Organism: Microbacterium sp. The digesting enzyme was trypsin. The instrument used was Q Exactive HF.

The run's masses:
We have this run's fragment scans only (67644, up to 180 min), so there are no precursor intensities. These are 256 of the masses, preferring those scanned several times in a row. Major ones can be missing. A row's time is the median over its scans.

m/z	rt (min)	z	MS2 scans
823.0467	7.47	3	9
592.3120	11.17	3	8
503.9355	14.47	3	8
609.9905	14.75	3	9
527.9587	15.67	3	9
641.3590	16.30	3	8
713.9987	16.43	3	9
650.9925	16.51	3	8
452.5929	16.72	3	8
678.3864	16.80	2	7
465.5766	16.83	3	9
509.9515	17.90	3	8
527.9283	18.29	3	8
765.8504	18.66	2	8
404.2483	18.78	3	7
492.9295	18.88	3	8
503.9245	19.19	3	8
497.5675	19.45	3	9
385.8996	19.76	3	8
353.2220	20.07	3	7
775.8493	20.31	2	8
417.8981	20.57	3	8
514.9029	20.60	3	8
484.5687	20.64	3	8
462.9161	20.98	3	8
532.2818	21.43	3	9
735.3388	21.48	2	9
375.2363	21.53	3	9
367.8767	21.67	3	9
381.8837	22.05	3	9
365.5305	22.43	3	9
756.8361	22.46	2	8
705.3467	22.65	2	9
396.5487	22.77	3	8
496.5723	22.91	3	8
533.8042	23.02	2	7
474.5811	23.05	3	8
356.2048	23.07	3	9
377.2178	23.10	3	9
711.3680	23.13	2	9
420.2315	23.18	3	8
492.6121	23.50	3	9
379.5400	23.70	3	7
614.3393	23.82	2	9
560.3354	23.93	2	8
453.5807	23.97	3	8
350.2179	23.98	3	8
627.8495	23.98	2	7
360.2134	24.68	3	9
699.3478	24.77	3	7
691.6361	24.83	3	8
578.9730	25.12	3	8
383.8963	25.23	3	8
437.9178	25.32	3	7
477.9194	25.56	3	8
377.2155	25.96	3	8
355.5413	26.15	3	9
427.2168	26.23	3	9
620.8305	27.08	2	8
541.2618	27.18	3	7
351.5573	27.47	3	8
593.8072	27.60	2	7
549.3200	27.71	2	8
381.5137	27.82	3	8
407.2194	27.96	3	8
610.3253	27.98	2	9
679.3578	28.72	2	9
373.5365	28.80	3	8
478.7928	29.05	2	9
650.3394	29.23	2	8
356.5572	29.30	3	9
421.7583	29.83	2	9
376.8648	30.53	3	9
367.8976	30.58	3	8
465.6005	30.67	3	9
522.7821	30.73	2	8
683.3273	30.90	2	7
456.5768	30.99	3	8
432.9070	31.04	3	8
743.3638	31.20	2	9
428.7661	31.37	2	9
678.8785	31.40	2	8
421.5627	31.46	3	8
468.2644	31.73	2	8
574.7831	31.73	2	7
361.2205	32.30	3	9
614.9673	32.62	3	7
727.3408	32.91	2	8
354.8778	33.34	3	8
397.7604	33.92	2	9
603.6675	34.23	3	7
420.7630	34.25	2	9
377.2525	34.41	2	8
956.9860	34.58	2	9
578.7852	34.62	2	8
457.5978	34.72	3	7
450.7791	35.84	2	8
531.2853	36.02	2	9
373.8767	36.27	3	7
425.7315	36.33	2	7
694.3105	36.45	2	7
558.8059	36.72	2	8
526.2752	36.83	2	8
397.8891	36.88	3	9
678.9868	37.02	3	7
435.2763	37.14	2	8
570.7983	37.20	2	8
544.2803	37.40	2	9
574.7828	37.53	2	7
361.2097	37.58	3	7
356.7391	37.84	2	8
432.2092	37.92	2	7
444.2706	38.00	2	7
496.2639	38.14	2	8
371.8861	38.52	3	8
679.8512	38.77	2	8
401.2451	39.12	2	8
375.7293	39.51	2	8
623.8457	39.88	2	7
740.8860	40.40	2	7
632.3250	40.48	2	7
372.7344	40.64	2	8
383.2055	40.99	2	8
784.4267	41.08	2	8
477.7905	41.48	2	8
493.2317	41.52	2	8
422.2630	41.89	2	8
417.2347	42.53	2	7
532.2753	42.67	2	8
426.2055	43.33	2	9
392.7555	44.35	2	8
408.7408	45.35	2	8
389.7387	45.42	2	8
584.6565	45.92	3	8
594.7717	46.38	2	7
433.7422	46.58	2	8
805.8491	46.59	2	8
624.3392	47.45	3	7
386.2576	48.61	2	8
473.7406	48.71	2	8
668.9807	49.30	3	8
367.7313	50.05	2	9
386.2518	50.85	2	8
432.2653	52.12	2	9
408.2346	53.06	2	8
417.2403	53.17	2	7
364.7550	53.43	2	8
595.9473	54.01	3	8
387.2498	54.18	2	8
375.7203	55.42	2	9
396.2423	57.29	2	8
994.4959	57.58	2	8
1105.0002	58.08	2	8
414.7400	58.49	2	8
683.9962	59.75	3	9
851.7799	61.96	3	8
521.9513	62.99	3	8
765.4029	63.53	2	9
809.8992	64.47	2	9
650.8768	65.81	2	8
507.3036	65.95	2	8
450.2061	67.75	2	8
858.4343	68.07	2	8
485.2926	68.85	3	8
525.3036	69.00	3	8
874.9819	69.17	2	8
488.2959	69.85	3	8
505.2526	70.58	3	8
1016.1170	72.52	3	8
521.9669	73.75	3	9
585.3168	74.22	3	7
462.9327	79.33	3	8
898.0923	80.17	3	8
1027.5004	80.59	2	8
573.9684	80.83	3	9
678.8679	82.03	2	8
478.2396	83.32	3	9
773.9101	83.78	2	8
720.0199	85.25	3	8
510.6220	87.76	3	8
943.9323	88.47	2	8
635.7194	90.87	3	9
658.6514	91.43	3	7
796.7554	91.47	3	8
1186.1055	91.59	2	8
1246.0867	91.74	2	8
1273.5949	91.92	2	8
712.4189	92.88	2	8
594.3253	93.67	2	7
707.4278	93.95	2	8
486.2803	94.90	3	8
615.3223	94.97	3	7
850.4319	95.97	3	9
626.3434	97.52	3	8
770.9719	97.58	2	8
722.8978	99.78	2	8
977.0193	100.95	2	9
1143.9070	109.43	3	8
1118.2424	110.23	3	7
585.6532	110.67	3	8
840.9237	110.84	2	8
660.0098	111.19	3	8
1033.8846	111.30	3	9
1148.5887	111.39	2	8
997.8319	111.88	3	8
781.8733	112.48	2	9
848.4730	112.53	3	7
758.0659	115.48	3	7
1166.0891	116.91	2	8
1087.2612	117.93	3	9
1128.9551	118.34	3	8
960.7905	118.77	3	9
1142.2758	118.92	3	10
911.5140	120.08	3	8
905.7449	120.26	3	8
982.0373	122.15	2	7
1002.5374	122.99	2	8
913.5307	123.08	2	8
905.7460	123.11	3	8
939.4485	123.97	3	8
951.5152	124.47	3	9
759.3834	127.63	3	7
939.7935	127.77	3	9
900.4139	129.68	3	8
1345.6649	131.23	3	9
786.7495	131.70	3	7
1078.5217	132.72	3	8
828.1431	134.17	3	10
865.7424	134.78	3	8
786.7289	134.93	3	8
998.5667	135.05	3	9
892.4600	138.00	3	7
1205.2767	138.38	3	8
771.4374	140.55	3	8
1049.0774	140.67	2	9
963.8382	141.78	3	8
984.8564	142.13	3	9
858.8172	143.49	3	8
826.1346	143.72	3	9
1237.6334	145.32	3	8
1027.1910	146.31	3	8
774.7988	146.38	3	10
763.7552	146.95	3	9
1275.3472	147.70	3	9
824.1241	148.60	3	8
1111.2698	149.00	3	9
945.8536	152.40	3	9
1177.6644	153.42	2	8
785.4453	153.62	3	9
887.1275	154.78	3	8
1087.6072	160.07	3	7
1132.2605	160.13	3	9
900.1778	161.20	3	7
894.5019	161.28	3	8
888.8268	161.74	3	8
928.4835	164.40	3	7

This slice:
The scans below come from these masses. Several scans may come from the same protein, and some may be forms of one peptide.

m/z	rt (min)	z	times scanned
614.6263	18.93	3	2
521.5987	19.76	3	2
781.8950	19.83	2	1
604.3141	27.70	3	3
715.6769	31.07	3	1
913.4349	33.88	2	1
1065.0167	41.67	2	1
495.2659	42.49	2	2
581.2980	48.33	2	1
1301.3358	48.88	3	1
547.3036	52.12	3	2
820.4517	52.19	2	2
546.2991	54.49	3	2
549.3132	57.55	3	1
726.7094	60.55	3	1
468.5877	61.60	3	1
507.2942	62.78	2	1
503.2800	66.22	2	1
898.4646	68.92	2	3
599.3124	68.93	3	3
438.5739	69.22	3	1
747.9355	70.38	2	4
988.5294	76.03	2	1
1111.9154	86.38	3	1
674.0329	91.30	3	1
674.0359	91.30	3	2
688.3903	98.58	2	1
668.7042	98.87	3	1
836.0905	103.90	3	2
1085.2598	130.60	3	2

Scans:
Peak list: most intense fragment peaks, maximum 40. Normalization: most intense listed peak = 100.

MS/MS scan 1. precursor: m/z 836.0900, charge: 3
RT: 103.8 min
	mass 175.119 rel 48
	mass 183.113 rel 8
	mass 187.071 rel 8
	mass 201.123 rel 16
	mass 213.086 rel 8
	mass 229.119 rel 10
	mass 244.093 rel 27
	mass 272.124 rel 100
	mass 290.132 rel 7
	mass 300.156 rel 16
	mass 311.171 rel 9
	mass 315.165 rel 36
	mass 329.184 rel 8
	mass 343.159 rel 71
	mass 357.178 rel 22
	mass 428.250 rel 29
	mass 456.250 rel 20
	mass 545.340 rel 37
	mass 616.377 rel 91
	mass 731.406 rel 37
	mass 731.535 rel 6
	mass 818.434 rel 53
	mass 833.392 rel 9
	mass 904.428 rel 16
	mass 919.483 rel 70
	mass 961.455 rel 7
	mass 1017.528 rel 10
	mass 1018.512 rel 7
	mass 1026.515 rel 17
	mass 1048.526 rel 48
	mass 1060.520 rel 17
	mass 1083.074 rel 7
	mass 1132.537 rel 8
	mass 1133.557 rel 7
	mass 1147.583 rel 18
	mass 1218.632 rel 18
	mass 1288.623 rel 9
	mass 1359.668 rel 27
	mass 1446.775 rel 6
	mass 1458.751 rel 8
Hits:
1) VGDAIDFWRVEAVETSDAGSLLR: high, 99%
Fragment ions:
175.119,y1
545.340,y5
616.377,y6
731.406,y7
818.434,y8
919.483,y9
1048.526,y10
1218.632,y12
272.124,b3
343.159,b4
1060.520,b9
1288.623,b11
1359.668,b12
315.165,a4
183.113,int SL-H2O
187.071,int DA
201.123,int SL
229.119,int ID
244.093,int GDA
300.156,int DAI
329.184,int AGSL
357.178,int GDAI

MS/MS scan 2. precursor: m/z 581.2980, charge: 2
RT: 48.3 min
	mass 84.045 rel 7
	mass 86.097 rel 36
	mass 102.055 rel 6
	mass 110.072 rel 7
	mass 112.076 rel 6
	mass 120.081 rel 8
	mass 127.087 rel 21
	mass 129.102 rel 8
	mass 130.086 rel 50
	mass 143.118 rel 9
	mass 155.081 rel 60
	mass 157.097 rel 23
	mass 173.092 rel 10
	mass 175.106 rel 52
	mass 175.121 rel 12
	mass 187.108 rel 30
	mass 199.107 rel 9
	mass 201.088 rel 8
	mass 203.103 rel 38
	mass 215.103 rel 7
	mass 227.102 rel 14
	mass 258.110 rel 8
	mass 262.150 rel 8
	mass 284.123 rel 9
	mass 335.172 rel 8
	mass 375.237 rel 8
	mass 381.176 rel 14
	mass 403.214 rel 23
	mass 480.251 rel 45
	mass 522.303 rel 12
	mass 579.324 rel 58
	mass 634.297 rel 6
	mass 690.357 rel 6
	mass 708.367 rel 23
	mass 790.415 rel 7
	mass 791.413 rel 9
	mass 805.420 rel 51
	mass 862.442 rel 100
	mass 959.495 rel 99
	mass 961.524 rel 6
Hits:
1) TTPGPEGFLSR: high, 99%
From: Na+/H+ antiporter subunit A (NMQ05_00305, A0ACD4B6T3, Microbacterium maritypicum)
Fragment ions:
175.121,y1
262.150,y2
375.237,y3
522.303,y4
579.324,y5
708.367,y6
805.420,y7
403.214,y7++
862.442,y8
959.495,y9
480.251,y9++
203.103,b2
690.357,y6-H2O
175.106,a2
127.087,int PG-CO
155.081,int PG
199.107,int TP
227.102,int PE
284.123,int GPE
381.176,int PGPE
84.045,immonium E-H2O
86.097,immonium L/I
102.055,immonium E
120.081,immonium F

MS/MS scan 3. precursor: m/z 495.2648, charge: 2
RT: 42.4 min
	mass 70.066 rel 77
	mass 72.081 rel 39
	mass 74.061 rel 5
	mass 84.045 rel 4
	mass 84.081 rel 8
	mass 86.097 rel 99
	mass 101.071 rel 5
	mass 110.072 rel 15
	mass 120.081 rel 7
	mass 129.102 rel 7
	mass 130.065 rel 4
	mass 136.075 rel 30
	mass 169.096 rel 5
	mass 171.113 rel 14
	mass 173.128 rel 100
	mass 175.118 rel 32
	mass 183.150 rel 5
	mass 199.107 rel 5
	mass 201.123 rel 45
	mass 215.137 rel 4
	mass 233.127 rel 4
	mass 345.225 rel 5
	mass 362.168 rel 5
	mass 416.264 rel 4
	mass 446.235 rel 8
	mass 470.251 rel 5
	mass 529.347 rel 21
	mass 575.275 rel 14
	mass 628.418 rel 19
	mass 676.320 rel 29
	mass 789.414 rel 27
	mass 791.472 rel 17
Hits:
1) SILTEVGDR: high, 99%
Fragment ions:
175.118,y1
446.235,y4
575.275,y5
676.320,y6
789.414,y7
201.123,b2
173.128,a2
215.137,int LT
72.081,immonium V
74.061,immonium T
84.045,immonium E-H2O
86.097,immonium L/I

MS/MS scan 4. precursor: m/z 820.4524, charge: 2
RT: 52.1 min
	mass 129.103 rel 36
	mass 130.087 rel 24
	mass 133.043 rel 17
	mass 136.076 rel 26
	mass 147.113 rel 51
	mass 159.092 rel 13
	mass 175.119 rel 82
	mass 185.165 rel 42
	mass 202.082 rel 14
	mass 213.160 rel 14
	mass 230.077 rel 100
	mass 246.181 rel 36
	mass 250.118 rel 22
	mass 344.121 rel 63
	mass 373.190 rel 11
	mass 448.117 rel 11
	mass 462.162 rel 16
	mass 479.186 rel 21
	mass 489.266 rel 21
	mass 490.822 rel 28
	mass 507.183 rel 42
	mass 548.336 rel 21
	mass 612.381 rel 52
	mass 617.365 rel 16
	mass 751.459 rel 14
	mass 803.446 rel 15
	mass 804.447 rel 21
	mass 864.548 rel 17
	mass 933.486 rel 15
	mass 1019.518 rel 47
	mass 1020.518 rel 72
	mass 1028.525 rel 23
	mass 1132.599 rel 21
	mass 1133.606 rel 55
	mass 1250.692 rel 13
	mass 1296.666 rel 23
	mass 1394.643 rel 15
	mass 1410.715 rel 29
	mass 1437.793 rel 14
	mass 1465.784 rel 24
Hits:
1) LVC[Carbamidomethyl]GDDVLRPGVLAR: fairly high, 90%
Fragment ions:
175.119,y1
612.381,y6
490.822,y9++
548.336,y10++
213.160,b2
373.190,b3
1028.525,b9
1465.784,b14
751.459,y7-NH3
864.548,y8-NH3
1250.692,y12-NH3
1410.715,y13-NH3
185.165,a2
1437.793,a14
448.117,int C[Carbamidomethyl]GDD
133.043,immonium C(cam)
Likely interfering peptide: NDNYLSEWKNEVK, 2+, precursor 819.89. Ions: y1 147.113, b2 230.077, y2 246.181, b3 344.121, y4 489.266, b4 507.183, y5 617.365, y6 803.446, y8 1019.518, y9 1132.599

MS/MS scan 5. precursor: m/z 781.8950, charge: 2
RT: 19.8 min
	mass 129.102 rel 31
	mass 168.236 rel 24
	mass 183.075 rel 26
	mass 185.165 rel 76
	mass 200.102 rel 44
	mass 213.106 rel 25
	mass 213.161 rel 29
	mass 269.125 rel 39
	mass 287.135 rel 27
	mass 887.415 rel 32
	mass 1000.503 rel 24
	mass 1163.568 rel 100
Hits:
1) AQSIYITSAEGHTGK: fairly high, 90%
From: Phosphate acetyltransferase (F6W70_03485, A0AAD3X389, Microbacterium maritypicum)
Fragment ions:
887.415,y9
1000.503,y10
1163.568,y11
200.102,b2
287.135,b3
129.102,y1-H2O
183.075,b2-NH3
269.125,b3-H2O

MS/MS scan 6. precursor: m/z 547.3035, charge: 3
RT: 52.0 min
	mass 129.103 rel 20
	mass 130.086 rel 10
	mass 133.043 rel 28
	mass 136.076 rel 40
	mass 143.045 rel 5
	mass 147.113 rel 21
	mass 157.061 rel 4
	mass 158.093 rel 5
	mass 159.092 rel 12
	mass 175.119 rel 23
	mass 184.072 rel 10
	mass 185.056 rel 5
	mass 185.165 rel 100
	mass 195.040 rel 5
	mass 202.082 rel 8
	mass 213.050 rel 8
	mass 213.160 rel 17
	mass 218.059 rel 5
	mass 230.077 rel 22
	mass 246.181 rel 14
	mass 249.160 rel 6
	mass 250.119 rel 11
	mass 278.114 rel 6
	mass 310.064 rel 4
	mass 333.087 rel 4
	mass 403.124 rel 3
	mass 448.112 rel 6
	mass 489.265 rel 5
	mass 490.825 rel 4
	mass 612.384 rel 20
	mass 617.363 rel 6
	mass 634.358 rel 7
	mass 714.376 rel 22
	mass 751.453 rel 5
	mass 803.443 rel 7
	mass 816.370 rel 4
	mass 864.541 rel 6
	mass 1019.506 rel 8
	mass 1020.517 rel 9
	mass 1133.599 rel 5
Same neutral mass as scan 4, in a different charge state and at about the same time. Recurring here: scan 4's b2, y1, y6 and y9++.
Hits:
1) LVC[Carbamidomethyl]GDDVLRPGVLAR: fairly high, 90%
Fragment ions:
175.119,y1
612.384,y6
490.825,y9++
634.358,y12++
714.376,y13++
213.160,b2
158.093,y1-NH3
751.453,y7-NH3
864.541,y8-NH3
185.165,a2
218.059,int C[Carbamidomethyl]G
333.087,int C[Carbamidomethyl]GD
448.112,int C[Carbamidomethyl]GDD
133.043,immonium C(cam)

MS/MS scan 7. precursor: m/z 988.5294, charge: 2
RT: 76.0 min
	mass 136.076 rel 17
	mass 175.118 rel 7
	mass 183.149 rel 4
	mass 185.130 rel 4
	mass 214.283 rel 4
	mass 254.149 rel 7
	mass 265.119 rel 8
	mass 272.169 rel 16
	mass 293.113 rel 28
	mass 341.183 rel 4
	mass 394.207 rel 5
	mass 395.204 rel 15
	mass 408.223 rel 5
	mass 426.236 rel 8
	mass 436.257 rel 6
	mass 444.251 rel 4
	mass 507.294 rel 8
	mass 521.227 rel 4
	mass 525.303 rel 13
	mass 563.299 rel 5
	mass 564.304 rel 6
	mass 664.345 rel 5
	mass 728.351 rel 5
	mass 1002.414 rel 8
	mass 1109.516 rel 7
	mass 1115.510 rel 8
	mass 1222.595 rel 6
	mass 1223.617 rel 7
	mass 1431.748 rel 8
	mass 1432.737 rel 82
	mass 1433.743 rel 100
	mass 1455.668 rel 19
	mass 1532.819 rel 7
Hits:
1) TRVPAGAVGVAGEFTGAYPR: very low, 30%
2) N[Deamidated]AGAAYAVLYDLLPAVTPR: very low, 10%
Fragment ions for the first candidate:
175.118,y1
272.169,y2
563.299,y5
664.345,y6
1433.743,y15-H2O
507.294,b5-H2O
136.076,immonium Y

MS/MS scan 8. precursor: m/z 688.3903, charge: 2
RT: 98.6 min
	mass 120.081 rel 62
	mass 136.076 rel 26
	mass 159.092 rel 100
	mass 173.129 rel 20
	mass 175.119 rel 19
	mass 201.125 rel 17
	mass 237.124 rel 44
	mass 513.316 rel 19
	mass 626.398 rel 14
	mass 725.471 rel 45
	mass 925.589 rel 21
Hits:
1) TYWSIVLPQLR: high, 99%
From: Sugar ABC transporter permease (NMQ05_00570, A0ACD4B6H9, Microbacterium maritypicum)
Fragment ions:
175.119,y1
513.316,y4
626.398,y5
725.471,y6
925.589,y8
237.124,a2
173.129,int SI-CO
201.125,int SI
136.076,immonium Y
159.092,immonium W

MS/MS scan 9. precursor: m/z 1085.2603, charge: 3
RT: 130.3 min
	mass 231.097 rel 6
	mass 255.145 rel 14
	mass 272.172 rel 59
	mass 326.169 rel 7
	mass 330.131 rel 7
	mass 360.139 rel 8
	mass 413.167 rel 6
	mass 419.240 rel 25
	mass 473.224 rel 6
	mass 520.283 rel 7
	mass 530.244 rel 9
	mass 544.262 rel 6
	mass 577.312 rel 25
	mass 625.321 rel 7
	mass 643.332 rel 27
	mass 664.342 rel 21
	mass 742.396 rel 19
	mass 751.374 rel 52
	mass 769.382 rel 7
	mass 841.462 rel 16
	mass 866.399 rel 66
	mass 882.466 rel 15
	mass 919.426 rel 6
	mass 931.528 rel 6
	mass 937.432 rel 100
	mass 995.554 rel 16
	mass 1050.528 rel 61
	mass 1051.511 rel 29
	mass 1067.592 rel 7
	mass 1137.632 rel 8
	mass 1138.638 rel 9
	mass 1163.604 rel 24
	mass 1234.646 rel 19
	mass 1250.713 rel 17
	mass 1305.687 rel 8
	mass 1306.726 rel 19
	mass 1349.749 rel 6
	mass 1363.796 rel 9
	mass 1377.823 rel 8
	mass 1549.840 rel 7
Hits:
1) LTEEAVVVIPADRTEVLLAALLADSSGTFPR: high, 99%
From: Phosphate acetyltransferase (F6W70_03485, A0AAD3X389, Microbacterium maritypicum)
Fragment ions:
272.172,y2
419.240,y3
520.283,y4
577.312,y5
664.342,y6
751.374,y7
866.399,y8
937.432,y9
1050.528,y10
1163.604,y11
1234.646,y12
1305.687,y13
473.224,b4
544.262,b5
643.332,b6
742.396,b7
841.462,b8
255.145,y2-NH3
919.426,y9-H2O
326.169,b3-H2O
625.321,b6-H2O
231.097,int TE
330.131,int EEA
360.139,int TEE

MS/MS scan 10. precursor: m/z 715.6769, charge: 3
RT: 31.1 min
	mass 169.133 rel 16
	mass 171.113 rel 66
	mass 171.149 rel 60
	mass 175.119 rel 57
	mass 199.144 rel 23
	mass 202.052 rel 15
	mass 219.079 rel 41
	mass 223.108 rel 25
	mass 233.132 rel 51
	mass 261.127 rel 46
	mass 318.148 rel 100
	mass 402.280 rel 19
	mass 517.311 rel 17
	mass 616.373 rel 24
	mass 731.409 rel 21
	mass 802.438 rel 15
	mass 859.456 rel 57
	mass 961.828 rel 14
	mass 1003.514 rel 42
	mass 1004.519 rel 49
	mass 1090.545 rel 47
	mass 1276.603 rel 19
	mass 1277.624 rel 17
Hits:
1) VAM[Oxidation]LSYSTGESGSGADVDKVR: high, 99%
From: Phosphate acetyltransferase (F6W70_03485, A0AAD3X389, Microbacterium maritypicum)
Fragment ions:
175.119,y1
402.280,y3
517.311,y4
616.373,y5
731.409,y6
802.438,y7
859.456,y8
1003.514,y10
1090.545,y11
1276.603,y13
171.113,b2
318.148,b3
219.079,int AM[Oxidation]
233.132,int M[Oxidation]L-CO
261.127,int M[Oxidation]L
1004.519,y10 isotope

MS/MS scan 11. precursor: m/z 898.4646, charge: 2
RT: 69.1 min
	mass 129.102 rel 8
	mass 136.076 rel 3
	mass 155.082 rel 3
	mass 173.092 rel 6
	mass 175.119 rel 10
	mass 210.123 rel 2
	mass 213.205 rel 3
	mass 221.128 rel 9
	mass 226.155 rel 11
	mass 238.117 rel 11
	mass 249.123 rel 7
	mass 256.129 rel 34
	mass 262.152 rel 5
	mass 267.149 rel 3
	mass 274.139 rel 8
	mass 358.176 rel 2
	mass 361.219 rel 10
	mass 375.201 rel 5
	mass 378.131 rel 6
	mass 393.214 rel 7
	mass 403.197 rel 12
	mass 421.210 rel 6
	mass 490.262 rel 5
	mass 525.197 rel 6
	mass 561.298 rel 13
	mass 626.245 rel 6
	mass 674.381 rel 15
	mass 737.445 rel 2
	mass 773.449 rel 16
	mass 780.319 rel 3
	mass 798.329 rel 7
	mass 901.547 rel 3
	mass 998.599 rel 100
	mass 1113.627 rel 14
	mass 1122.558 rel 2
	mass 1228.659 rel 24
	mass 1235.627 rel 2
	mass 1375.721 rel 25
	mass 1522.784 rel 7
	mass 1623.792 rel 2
Hits:
1) ATTFFDDPKVIAEVSR: high, 99%
Fragment ions:
175.119,y1
262.152,y2
361.219,y3
490.262,y4
561.298,y5
674.381,y6
773.449,y7
901.547,y8
998.599,y9
1113.627,y10
1228.659,y11
1375.721,y12
1522.784,y13
173.092,b2
274.139,b3
421.210,b4
798.329,b7
1122.558,b10
1235.627,b11
155.082,b2-H2O
256.129,b3-H2O
403.197,b4-H2O
780.319,b7-H2O
393.214,a4
221.128,int TF-CO
226.155,int PK
249.123,int TF
378.131,int FDD
525.197,int FFDD

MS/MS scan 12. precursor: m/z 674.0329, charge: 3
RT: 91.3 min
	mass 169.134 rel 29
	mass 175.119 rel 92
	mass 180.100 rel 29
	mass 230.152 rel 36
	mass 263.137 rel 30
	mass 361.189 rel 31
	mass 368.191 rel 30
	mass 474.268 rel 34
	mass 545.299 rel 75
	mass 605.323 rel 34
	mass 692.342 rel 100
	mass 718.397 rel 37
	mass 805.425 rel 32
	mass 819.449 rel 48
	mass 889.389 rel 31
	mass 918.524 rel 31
Hits:
1) TKPGVNVVSSVFLM[Oxidation]ALADR: fairly high, 90%
From: Phosphate acetyltransferase (F6W70_03485, A0AAD3X389, Microbacterium maritypicum)
Fragment ions:
175.119,y1
361.189,y3
474.268,y4
545.299,y5
692.342,y6
805.425,y7
230.152,b2
368.191,int PGVN

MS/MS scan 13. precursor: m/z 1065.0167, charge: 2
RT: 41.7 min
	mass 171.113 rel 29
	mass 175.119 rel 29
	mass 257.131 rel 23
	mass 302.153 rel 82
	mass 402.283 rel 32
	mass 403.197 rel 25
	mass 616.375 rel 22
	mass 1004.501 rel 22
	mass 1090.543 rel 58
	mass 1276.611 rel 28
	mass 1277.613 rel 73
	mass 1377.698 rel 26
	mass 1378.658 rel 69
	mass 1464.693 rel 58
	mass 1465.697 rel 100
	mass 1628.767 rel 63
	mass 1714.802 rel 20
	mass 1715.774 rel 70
Relative to scan 10, the neutral mass is about 15.99 Da lighter. Recurring here: that scan's b2, y1, y3, y5, y11 and y13. Moved by the same mass: scan 10's b3 to 302.153.
Hits:
1) VAMLSYSTGESGSGADVDKVR: fairly high, 90%
From: Phosphate acetyltransferase (F6W70_03485, A0AAD3X389, Microbacterium maritypicum)
Fragment ions:
175.119,y1
402.283,y3
616.375,y5
1090.543,y11
1276.611,y13
1464.693,y15
1714.802,y17
171.113,b2
302.153,b3
1465.697,y15 isotope

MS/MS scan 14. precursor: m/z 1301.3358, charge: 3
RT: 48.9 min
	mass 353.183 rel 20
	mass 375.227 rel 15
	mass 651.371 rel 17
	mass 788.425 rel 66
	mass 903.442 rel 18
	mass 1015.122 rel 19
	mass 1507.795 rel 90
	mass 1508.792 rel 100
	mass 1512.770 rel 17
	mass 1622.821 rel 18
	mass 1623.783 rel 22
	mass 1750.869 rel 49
Hits:
1) TKPATTTQAGAPIASDTHSLTVGADGPTVLHDHYLVEK with an M+2 precursor: low, 60%
Fragment ions:
375.227,y3
651.371,y5
788.425,y6
903.442,y7
1507.795,y13
1622.821,y14
1750.869,y16
1508.792,y13 isotope

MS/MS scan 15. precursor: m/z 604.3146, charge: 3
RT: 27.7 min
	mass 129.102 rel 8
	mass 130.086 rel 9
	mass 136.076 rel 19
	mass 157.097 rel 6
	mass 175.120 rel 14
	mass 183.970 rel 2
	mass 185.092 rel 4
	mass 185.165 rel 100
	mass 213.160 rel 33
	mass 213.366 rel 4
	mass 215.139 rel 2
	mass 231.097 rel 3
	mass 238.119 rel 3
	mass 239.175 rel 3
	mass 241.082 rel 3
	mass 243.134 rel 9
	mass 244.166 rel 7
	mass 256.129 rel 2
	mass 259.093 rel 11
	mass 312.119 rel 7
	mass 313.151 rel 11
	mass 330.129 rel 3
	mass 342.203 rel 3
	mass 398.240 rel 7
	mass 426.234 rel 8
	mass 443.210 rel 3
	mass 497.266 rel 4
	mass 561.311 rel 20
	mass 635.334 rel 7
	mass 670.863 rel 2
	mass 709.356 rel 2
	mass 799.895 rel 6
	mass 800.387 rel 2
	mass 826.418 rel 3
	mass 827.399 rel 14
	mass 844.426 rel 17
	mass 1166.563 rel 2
Hits:
1) VIEEAPSAGIPADTRER: fairly high, 90%
Fragment ions:
175.120,y1
561.311,y4
844.426,y7
635.334,y12++
799.895,y15++
213.160,b2
342.203,b3
826.418,y7-H2O
827.399,y7-NH3
185.165,a2
157.097,int PS-CO
185.092,int PS
215.139,int IE-CO
231.097,int EE-CO
238.119,int APS-H2O
241.082,int EE-H2O
243.134,int IE
256.129,int APS
259.093,int EE
312.119,int EEA-H2O
313.151,int PSAG
330.129,int EEA
426.234,int PSAGI

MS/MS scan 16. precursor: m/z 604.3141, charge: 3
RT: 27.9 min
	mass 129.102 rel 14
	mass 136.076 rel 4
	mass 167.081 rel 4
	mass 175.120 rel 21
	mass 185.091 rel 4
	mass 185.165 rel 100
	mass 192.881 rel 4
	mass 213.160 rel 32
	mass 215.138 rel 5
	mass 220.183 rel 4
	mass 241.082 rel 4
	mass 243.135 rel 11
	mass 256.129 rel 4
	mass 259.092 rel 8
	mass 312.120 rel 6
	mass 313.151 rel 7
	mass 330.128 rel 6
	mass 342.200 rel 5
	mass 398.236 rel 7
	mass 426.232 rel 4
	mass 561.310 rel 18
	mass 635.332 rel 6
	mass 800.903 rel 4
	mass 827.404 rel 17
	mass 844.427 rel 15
The same precursor as scan 15 and at about the same time. Recurring here: that scan's b2, b3, y1, y4, y7 and y12++.
Hits:
1) VIEEAPSAGIPADTRER: fairly high, 90%
Fragment ions:
175.120,y1
561.310,y4
844.427,y7
635.332,y12++
213.160,b2
342.200,b3
827.404,y7-NH3
185.165,a2
167.081,int PS-H2O
185.091,int PS
215.138,int IE-CO
241.082,int EE-H2O
243.135,int IE
256.129,int APS
259.092,int EE
312.120,int EEA-H2O
313.151,int PSAG
330.128,int EEA
426.232,int PSAGI

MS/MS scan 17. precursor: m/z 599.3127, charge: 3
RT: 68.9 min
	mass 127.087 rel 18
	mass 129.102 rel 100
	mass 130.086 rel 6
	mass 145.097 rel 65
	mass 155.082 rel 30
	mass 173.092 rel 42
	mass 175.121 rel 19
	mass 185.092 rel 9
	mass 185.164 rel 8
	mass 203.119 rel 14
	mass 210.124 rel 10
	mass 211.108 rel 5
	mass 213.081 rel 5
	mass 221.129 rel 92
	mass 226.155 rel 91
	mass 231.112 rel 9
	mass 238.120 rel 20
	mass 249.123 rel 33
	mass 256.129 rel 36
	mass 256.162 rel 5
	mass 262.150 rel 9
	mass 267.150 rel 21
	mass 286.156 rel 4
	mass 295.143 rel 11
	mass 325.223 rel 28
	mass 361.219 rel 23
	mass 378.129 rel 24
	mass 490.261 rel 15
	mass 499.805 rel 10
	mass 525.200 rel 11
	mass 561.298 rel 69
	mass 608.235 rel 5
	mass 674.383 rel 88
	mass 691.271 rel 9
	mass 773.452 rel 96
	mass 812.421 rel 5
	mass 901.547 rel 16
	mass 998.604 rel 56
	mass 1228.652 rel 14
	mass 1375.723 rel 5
The same neutral mass as scan 11, at another charge and at about the same time. The peaks in common include that scan's y4, y5, y6, y7, y8, y9, y11 and y12.
Hits:
1) ATTFFDDPKVIAEVSR: high, 99%
Fragment ions:
175.121,y1
262.150,y2
361.219,y3
490.261,y4
561.298,y5
674.383,y6
773.452,y7
901.547,y8
998.604,y9
499.805,y9++
1228.652,y11
1375.723,y12
812.421,y14++
173.092,b2
155.082,b2-H2O
256.129,b3-H2O
145.097,a2
221.129,int TF-CO
226.155,int PK
231.112,int TF-H2O
249.123,int TF
267.150,int FF-CO
295.143,int FF
325.223,int PKV
378.129,int FDD
525.200,int FFDD

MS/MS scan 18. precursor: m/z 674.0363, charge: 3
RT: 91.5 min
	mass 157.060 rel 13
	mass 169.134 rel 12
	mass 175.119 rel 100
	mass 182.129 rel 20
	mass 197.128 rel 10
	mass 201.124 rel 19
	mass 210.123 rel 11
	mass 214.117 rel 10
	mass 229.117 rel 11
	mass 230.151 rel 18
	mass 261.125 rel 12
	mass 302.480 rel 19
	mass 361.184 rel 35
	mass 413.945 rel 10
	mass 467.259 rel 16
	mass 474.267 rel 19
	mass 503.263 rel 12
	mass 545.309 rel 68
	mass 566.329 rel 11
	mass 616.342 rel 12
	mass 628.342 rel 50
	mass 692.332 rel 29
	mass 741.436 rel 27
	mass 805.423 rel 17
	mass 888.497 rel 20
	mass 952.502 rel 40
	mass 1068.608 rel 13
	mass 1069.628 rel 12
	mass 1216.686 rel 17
The same precursor as scan 12 and at about the same time. Recurring here: that scan's b2, y1, y3, y4, y5, y6 and y7.
Hits:
1) TKPGVNVVSSVFLM[Oxidation]ALADR: fairly high, 90%
From: Phosphate acetyltransferase (F6W70_03485, A0AAD3X389, Microbacterium maritypicum)
Fragment ions:
175.119,y1
361.184,y3
474.267,y4
545.309,y5
692.332,y6
805.423,y7
952.502,y8
230.151,b2
1068.608,b11
628.342,y6-CH4SO
888.497,y8-CH4SO
214.117,int VN
566.329,int PGVNVV

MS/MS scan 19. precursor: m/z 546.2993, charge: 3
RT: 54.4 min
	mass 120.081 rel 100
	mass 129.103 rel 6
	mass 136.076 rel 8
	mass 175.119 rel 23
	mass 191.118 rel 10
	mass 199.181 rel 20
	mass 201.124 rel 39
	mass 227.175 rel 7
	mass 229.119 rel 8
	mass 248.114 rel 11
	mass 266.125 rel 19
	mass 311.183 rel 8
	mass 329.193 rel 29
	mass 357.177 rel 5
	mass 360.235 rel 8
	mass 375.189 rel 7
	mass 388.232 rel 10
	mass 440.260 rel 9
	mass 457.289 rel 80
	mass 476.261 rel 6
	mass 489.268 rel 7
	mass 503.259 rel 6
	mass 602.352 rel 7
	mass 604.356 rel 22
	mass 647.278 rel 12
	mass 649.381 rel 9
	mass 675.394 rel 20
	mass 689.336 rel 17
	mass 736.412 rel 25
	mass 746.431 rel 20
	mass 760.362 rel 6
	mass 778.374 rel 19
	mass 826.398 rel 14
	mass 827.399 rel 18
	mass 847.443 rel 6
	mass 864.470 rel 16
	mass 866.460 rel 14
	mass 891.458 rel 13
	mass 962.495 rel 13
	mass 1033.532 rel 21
Hits:
1) ESYRELLAAFPGRK: fairly high, 90%
Fragment ions:
360.235,y3
457.289,y4
604.356,y5
675.394,y6
746.431,y7
778.374,b6
891.458,b7
962.495,b8
1033.532,b9
129.103,y1-H2O
440.260,y4-NH3
647.278,b5-H2O
760.362,b6-H2O
199.181,int LL-CO
227.175,int LL
311.183,int PGR
120.081,immonium F
136.076,immonium Y

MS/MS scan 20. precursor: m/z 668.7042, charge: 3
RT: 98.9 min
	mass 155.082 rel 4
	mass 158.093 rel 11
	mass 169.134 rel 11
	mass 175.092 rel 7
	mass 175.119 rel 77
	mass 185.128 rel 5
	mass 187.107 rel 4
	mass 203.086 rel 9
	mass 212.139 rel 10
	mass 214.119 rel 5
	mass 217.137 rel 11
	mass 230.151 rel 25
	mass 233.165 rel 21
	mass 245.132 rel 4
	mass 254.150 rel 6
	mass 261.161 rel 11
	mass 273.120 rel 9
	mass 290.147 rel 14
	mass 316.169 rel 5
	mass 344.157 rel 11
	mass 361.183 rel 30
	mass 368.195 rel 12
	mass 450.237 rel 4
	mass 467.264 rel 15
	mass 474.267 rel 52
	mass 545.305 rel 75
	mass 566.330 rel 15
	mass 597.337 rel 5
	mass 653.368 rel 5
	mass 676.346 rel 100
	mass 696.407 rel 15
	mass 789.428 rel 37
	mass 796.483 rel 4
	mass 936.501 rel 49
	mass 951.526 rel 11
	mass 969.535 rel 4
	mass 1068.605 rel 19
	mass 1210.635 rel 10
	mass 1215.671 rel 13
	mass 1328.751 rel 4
Compared with scan 12, the neutral mass is about 15.99 Da lighter. Shared peaks include that scan's b2, y1, y3, y4 and y5. Moved by the same mass: scan 12's y6 to 676.346, y7 to 789.428.
Hits:
1) TKPGVNVVSSVFLMALADR: high, 99%
From: Phosphate acetyltransferase (F6W70_03485, A0AAD3X389, Microbacterium maritypicum)
Fragment ions:
175.119,y1
290.147,y2
361.183,y3
474.267,y4
545.305,y5
676.346,y6
789.428,y7
936.501,y8
230.151,b2
597.337,b6
696.407,b7
969.535,b10
1068.605,b11
1215.671,b12
1328.751,b13
158.093,y1-NH3
273.120,y2-NH3
344.157,y3-NH3
212.139,b2-H2O
951.526,b10-H2O
155.082,int PG
185.128,int AL
187.107,int VS
203.086,int MA
214.119,int VN
217.137,int LM-CO
233.165,int FL-CO
245.132,int LM
254.150,int PGV
261.161,int FL
316.169,int LMA
368.195,int PGVN
467.264,int PGVNV
566.330,int PGVNVV

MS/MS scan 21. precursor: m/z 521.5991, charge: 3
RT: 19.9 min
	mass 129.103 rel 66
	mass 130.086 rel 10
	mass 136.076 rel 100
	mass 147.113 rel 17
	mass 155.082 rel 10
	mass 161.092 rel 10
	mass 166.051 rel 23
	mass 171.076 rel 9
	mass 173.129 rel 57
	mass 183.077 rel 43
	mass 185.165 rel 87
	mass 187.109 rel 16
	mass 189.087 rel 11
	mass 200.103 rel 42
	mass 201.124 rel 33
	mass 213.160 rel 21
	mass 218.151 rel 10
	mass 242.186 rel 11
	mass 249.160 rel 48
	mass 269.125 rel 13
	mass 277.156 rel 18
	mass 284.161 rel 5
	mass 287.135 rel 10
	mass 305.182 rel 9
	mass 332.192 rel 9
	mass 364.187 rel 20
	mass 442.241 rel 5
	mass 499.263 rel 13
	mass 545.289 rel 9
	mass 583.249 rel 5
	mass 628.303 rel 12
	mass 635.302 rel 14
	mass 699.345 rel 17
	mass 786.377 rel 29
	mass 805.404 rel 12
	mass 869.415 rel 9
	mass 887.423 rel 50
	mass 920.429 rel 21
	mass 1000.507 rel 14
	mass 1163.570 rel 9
Same neutral mass as scan 5, at another charge and at about the same time. Recurring here: that scan's b2, b3, y9, y10 and y11.
Hits:
1) AQSIYITSAEGHTGK: high, 99%
From: Phosphate acetyltransferase (F6W70_03485, A0AAD3X389, Microbacterium maritypicum)
Fragment ions:
147.113,y1
305.182,y3
442.241,y4
499.263,y5
628.303,y6
699.345,y7
786.377,y8
887.423,y9
1000.507,y10
1163.570,y11
200.103,b2
287.135,b3
129.103,y1-H2O
130.086,y1-NH3
187.109,y2-NH3
869.415,y9-H2O
183.077,b2-NH3
269.125,b3-H2O
161.092,int TS-CO
171.076,int TS-H2O
173.129,int SI-CO
189.087,int TS
201.124,int SI
249.160,int IY-CO
277.156,int IY
364.187,int SIY
136.076,immonium Y
Likely interfering peptide: IVSTLKDGISSENAK, 3+, precursor 521.29. Ions: b2 213.160, y2 218.151, y3 332.192, y6 635.302, y8 805.404, y9 920.429

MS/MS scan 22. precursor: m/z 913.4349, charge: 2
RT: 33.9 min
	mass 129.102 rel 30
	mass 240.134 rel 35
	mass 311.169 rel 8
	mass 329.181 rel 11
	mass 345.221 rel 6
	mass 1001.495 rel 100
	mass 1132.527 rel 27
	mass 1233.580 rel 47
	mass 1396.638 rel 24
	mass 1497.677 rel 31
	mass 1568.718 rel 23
Hits:
1) EKATYTMPETAEEVAR: fairly high, 90%
Fragment ions:
345.221,y3
1001.495,y9
1132.527,y10
1233.580,y11
1396.638,y12
1497.677,y13
1568.718,y14
329.181,b3
240.134,b2-H2O
311.169,b3-H2O

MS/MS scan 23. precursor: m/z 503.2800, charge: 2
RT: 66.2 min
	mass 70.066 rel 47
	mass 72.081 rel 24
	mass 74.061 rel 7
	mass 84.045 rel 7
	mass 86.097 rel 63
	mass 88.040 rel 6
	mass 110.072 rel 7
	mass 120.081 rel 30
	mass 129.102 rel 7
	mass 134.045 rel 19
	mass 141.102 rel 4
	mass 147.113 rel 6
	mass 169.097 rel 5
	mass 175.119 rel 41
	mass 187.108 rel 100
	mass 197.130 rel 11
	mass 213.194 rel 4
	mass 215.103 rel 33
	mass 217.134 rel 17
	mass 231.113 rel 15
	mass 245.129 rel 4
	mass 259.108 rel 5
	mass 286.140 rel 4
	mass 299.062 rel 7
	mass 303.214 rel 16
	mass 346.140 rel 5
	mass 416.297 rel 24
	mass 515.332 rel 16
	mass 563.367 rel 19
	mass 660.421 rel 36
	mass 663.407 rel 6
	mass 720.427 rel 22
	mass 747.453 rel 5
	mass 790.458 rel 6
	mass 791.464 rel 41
Hits:
1) [Gln->pyro-Glu]-QFSPFLKR: high, 99%
Fragment ions:
175.119,y1
303.214,y2
416.297,y3
563.367,y4
660.421,y5
747.453,y6
259.108,b2
346.140,b3
84.045,a1
231.113,a2
217.134,int PF-CO
245.129,int PF
70.066,immonium P
86.097,immonium L/I
120.081,immonium F

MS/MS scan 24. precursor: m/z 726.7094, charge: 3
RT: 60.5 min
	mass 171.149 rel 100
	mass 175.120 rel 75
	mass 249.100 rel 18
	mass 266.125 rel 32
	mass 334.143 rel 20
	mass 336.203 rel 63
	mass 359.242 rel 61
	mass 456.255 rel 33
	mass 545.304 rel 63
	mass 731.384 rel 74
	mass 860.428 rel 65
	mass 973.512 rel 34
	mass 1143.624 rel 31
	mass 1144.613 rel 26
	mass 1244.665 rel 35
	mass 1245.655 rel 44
Hits:
1) VVHQSM[Oxidation]VHTGLLEWADIAR: high, 99%
Fragment ions:
175.120,y1
359.242,y3
545.304,y5
731.384,y6
860.428,y7
973.512,y8
1143.624,y10
1244.665,y11
336.203,b3
456.255,y4-H2O
171.149,a2
266.125,int HQ
334.143,int SM[Oxidation]V

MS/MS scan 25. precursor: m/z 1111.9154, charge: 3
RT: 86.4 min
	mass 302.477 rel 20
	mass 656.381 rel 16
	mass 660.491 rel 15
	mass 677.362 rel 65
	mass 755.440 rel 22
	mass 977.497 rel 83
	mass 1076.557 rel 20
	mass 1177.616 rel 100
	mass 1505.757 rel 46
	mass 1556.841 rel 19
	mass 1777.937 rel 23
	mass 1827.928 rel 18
Hits:
1) RATVDIVSGSTLVDAAGDVNTITVNSVSGGTTVR with an M+1 precursor: low, 55%
2) RATVDIVSGSTLVDAAGDVN[Deamidated]TITVNSVSGGTTVR: very low, 5%
Either deamidation, or the instrument picked a heavier isotope.
Fragment ions for the first candidate:
677.362,y7
977.497,y10
1076.557,y11
1177.616,y12
656.381,b6
755.440,b7
1556.841,b16
1827.928,b19

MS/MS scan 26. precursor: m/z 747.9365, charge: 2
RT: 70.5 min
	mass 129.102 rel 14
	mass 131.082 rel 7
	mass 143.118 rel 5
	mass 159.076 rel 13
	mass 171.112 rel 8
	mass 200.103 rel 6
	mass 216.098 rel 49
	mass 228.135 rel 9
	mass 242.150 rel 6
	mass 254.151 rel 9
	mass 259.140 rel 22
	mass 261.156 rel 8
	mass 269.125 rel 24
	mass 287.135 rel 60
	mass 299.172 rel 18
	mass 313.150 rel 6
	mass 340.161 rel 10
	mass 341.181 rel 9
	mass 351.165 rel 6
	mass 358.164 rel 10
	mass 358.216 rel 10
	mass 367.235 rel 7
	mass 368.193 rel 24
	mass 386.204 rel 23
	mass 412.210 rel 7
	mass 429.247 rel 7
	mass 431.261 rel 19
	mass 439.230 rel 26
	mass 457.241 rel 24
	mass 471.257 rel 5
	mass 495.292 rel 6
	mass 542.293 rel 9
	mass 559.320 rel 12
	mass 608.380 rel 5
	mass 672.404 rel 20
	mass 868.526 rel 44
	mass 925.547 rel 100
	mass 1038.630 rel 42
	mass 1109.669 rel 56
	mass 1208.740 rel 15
Hits:
1) SAGAVAIGPVLQGLNK: high, 99%
From: Phosphate acetyltransferase (F6W70_03485, A0AAD3X389, Microbacterium maritypicum)
Fragment ions:
261.156,y2
431.261,y4
559.320,y5
672.404,y6
868.526,y8
925.547,y9
1038.630,y10
1109.669,y11
1208.740,y12
159.076,b2
216.098,b3
287.135,b4
386.204,b5
457.241,b6
129.102,y1-H2O
542.293,y5-NH3
269.125,b4-H2O
368.193,b5-H2O
439.230,b6-H2O
131.082,a2
259.140,a4
429.247,a6
143.118,int AV-CO
171.112,int AV
200.103,int AGA
228.135,int LN
242.150,int LQ
254.151,int GPV
299.172,int LQG
367.235,int IGPV
495.292,int PVLQG
608.380,int PVLQGL

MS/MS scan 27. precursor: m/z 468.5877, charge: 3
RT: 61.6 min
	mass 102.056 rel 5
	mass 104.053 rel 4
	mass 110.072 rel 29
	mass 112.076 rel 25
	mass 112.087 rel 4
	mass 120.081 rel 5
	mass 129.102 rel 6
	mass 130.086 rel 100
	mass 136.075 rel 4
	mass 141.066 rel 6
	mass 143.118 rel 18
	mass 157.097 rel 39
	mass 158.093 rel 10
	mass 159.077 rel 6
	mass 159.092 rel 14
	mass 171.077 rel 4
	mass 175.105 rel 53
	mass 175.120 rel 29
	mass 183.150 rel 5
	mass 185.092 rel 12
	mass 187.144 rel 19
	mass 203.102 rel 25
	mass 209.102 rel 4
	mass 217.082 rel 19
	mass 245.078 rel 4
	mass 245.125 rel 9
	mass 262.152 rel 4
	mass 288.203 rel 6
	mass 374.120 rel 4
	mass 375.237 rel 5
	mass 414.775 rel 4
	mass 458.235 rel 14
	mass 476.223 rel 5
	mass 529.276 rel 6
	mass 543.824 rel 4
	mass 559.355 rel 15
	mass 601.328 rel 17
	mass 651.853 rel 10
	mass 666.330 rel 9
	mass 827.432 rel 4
Hits:
1) TTDEELRALLSR: high, 99%
Fragment ions:
175.120,y1
262.152,y2
375.237,y3
559.355,y5
414.775,y7++
543.824,y9++
601.328,y10++
651.853,y11++
203.102,b2
158.093,y1-NH3
245.125,y2-NH3
185.092,b2-H2O
175.105,a2
374.120,int DEE
102.056,immonium E
112.087,immonium R-NH3

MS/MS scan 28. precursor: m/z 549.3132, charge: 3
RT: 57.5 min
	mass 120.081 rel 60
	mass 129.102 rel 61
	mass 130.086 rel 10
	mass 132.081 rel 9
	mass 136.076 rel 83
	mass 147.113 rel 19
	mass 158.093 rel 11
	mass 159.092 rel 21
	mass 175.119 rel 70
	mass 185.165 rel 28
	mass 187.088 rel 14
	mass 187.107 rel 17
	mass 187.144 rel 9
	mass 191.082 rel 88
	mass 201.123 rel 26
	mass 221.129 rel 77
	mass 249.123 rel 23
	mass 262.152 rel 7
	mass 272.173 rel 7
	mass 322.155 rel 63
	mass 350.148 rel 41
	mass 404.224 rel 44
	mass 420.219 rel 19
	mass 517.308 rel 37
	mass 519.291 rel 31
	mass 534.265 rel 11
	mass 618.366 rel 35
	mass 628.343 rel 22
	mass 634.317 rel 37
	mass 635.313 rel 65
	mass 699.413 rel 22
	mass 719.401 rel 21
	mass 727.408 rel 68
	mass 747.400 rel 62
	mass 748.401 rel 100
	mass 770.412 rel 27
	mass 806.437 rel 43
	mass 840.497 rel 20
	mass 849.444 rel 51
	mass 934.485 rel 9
Hits:
1) GVDRLSVLSTTLTQR: high, 99%
From: Na+/H+ antiporter subunit A (NMQ05_00305, A0ACD4B6T3, Microbacterium maritypicum)
Fragment ions:
175.119,y1
404.224,y3
517.308,y4
618.366,y5
719.401,y6
806.437,y7
628.343,b6
727.408,b7
840.497,b8
158.093,y1-NH3
262.152,b5-H2O++
129.102,a2
699.413,a7
Likely interfering peptide: YWIDVSGTR, 2+, precursor 548.78. Ions: b2 350.148, y4 420.219, y5 519.291, y6 634.317, y7 747.400

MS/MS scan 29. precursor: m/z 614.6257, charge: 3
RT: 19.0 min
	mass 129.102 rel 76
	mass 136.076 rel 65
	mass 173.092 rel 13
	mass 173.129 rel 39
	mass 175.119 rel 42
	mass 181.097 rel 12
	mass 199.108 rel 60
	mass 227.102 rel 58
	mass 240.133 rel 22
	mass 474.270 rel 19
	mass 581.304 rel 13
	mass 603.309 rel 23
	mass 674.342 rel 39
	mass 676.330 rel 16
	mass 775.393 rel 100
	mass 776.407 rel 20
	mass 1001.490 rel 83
Hits:
1) EKATYTM[Oxidation]PETAEEVAR: fairly high, 90%
Fragment ions:
175.119,y1
474.270,y4
603.309,y5
674.342,y6
775.393,y7
1001.490,y9
240.133,b2-H2O
676.330,b6-H2O
173.092,int AT
199.108,int PE-CO
227.102,int PE
136.076,immonium Y

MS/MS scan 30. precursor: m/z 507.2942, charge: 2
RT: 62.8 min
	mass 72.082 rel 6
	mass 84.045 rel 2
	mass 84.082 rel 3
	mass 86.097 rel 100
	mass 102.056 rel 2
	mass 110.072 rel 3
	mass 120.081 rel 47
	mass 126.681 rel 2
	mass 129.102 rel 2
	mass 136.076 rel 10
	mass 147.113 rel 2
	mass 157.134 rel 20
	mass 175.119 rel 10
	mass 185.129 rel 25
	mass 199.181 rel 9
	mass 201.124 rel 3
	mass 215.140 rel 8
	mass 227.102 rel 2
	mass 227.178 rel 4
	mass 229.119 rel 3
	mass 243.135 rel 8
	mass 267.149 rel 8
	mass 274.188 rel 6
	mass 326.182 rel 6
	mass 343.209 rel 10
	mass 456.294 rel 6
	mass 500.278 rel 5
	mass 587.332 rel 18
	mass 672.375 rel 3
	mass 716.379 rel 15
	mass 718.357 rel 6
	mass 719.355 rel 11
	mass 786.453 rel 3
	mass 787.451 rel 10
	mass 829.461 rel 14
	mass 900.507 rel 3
Hits:
1) LALEMLPAR: high, 99%
From: GAF domain-containing protein (NMQ05_18060, A0ACD4B6N6, Microbacterium maritypicum)
Fragment ions:
175.119,y1
343.209,y3
456.294,y4
587.332,y5
716.379,y6
829.461,y7
900.507,y8
185.129,b2
326.182,y3-NH3
157.134,a2
215.140,int LE-CO
243.135,int LE
84.045,immonium E-H2O
86.097,immonium L/I
102.056,immonium E

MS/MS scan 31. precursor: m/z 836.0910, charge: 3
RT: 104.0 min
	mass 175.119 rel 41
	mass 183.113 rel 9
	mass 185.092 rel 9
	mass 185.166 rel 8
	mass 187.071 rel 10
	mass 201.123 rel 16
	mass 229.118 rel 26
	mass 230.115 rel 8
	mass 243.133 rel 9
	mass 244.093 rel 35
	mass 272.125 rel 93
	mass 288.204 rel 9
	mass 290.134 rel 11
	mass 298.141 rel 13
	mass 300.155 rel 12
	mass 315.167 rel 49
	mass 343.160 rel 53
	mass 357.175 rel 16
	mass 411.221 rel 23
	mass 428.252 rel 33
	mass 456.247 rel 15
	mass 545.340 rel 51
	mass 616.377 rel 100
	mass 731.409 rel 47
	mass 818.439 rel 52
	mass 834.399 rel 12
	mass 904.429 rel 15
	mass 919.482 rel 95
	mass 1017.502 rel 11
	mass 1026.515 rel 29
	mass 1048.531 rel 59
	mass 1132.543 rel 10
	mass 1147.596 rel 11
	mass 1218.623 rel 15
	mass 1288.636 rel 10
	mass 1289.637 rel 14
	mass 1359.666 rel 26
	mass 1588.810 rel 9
Same precursor as scan 1 and at about the same time. Shared peaks include scan 1's y1, y5, y6, y7, y8, y9, y10 and y12.
Hits:
1) VGDAIDFWRVEAVETSDAGSLLR: high, 99%
Fragment ions:
175.119,y1
288.204,y2
545.340,y5
616.377,y6
731.409,y7
818.439,y8
919.482,y9
1048.531,y10
1147.596,y11
1218.623,y12
272.125,b3
343.160,b4
456.247,b5
904.429,b8
1288.636,b11
1359.666,b12
1017.502,y18-NH3++
315.167,a4
428.252,a5
183.113,int SL-H2O
187.071,int DA
201.123,int SL
229.118,int ID
244.093,int GDA
300.155,int DAI
357.175,int GDAI
1289.637,b11 isotope

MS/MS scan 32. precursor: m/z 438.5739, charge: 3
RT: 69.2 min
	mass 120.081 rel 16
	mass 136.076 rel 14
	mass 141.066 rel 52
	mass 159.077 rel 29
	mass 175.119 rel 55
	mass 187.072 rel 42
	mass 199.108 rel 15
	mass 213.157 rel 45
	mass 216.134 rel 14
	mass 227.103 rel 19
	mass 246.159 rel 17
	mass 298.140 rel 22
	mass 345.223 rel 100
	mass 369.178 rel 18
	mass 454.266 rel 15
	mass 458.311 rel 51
Hits:
1) ADPEAALSTIVAR: fairly high, 90%
From: Phosphate acetyltransferase (F6W70_03485, A0AAD3X389, Microbacterium maritypicum)
Fragment ions:
175.119,y1
246.159,y2
345.223,y3
458.311,y4
187.072,b2
159.077,a2
199.108,int PE-CO
227.103,int PE
298.140,int PEA
369.178,int PEAA

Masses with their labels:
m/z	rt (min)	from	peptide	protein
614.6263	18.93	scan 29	EKATYTM[Oxidation]PETAEEVAR	-
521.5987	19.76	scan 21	AQSIYITSAEGHTGK	Phosphate acetyltransferase (A0AAD3X389)
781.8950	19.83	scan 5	AQSIYITSAEGHTGK	Phosphate acetyltransferase (A0AAD3X389)
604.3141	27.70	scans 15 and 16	VIEEAPSAGIPADTRER	-
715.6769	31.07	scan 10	VAM[Oxidation]LSYSTGESGSGADVDKVR	Phosphate acetyltransferase (A0AAD3X389)
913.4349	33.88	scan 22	EKATYTMPETAEEVAR	-
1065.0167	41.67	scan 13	VAMLSYSTGESGSGADVDKVR	Phosphate acetyltransferase (A0AAD3X389)
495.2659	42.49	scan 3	SILTEVGDR	-
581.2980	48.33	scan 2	TTPGPEGFLSR	Na+/H+ antiporter subunit A (A0ACD4B6T3)
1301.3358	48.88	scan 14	TKPATTTQAGAPIASDTHSLTVGADGPTVLHDHYLVEK with an M+2 precursor (uncertain)	-
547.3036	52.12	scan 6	LVC[Carbamidomethyl]GDDVLRPGVLAR	-
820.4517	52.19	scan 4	LVC[Carbamidomethyl]GDDVLRPGVLAR	-
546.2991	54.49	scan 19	ESYRELLAAFPGRK	-
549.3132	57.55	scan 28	GVDRLSVLSTTLTQR	Na+/H+ antiporter subunit A (A0ACD4B6T3)
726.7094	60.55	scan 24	VVHQSM[Oxidation]VHTGLLEWADIAR	-
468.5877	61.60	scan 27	TTDEELRALLSR	-
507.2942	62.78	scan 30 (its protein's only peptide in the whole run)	LALEMLPAR	GAF domain-containing protein (A0ACD4B6N6) (rests on one peptide)
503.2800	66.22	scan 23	[Gln->pyro-Glu]-QFSPFLKR	-
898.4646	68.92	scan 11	ATTFFDDPKVIAEVSR	-
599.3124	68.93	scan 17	ATTFFDDPKVIAEVSR	-
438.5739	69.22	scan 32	ADPEAALSTIVAR	Phosphate acetyltransferase (A0AAD3X389)
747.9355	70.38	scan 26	SAGAVAIGPVLQGLNK	Phosphate acetyltransferase (A0AAD3X389)
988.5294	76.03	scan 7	TRVPAGAVGVAGEFTGAYPR (only a guess)	-
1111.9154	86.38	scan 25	RATVDIVSGSTLVDAAGDVNTITVNSVSGGTTVR with an M+1 precursor (uncertain)	-
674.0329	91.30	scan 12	TKPGVNVVSSVFLM[Oxidation]ALADR	Phosphate acetyltransferase (A0AAD3X389)
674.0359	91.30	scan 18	TKPGVNVVSSVFLM[Oxidation]ALADR	Phosphate acetyltransferase (A0AAD3X389)
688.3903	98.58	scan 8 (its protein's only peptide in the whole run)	TYWSIVLPQLR	Sugar ABC transporter permease (A0ACD4B6H9) (rests on one peptide)
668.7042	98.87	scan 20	TKPGVNVVSSVFLMALADR	Phosphate acetyltransferase (A0AAD3X389)
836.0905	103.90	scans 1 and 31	VGDAIDFWRVEAVETSDAGSLLR	-
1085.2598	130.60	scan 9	LTEEAVVVIPADRTEVLLAALLADSSGTFPR	Phosphate acetyltransferase (A0AAD3X389)

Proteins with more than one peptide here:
- Scans 2 and 28: 2 peptides of Na+/H+ antiporter subunit A (NMQ05_00305, A0ACD4B6T3, Microbacterium maritypicum). These scans cover residues 556-570 and 974-984 of its 989 residues.
- Scans 5, 9, 10, 12, 13, 18, 20, 21, 26 and 32: 6 peptides of Phosphate acetyltransferase (F6W70_03485, A0AAD3X389, Microbacterium maritypicum). These scans cover residues 2-16, 77-89, 260-290, 520-538, 576-596 and 660-675 of its 710 residues.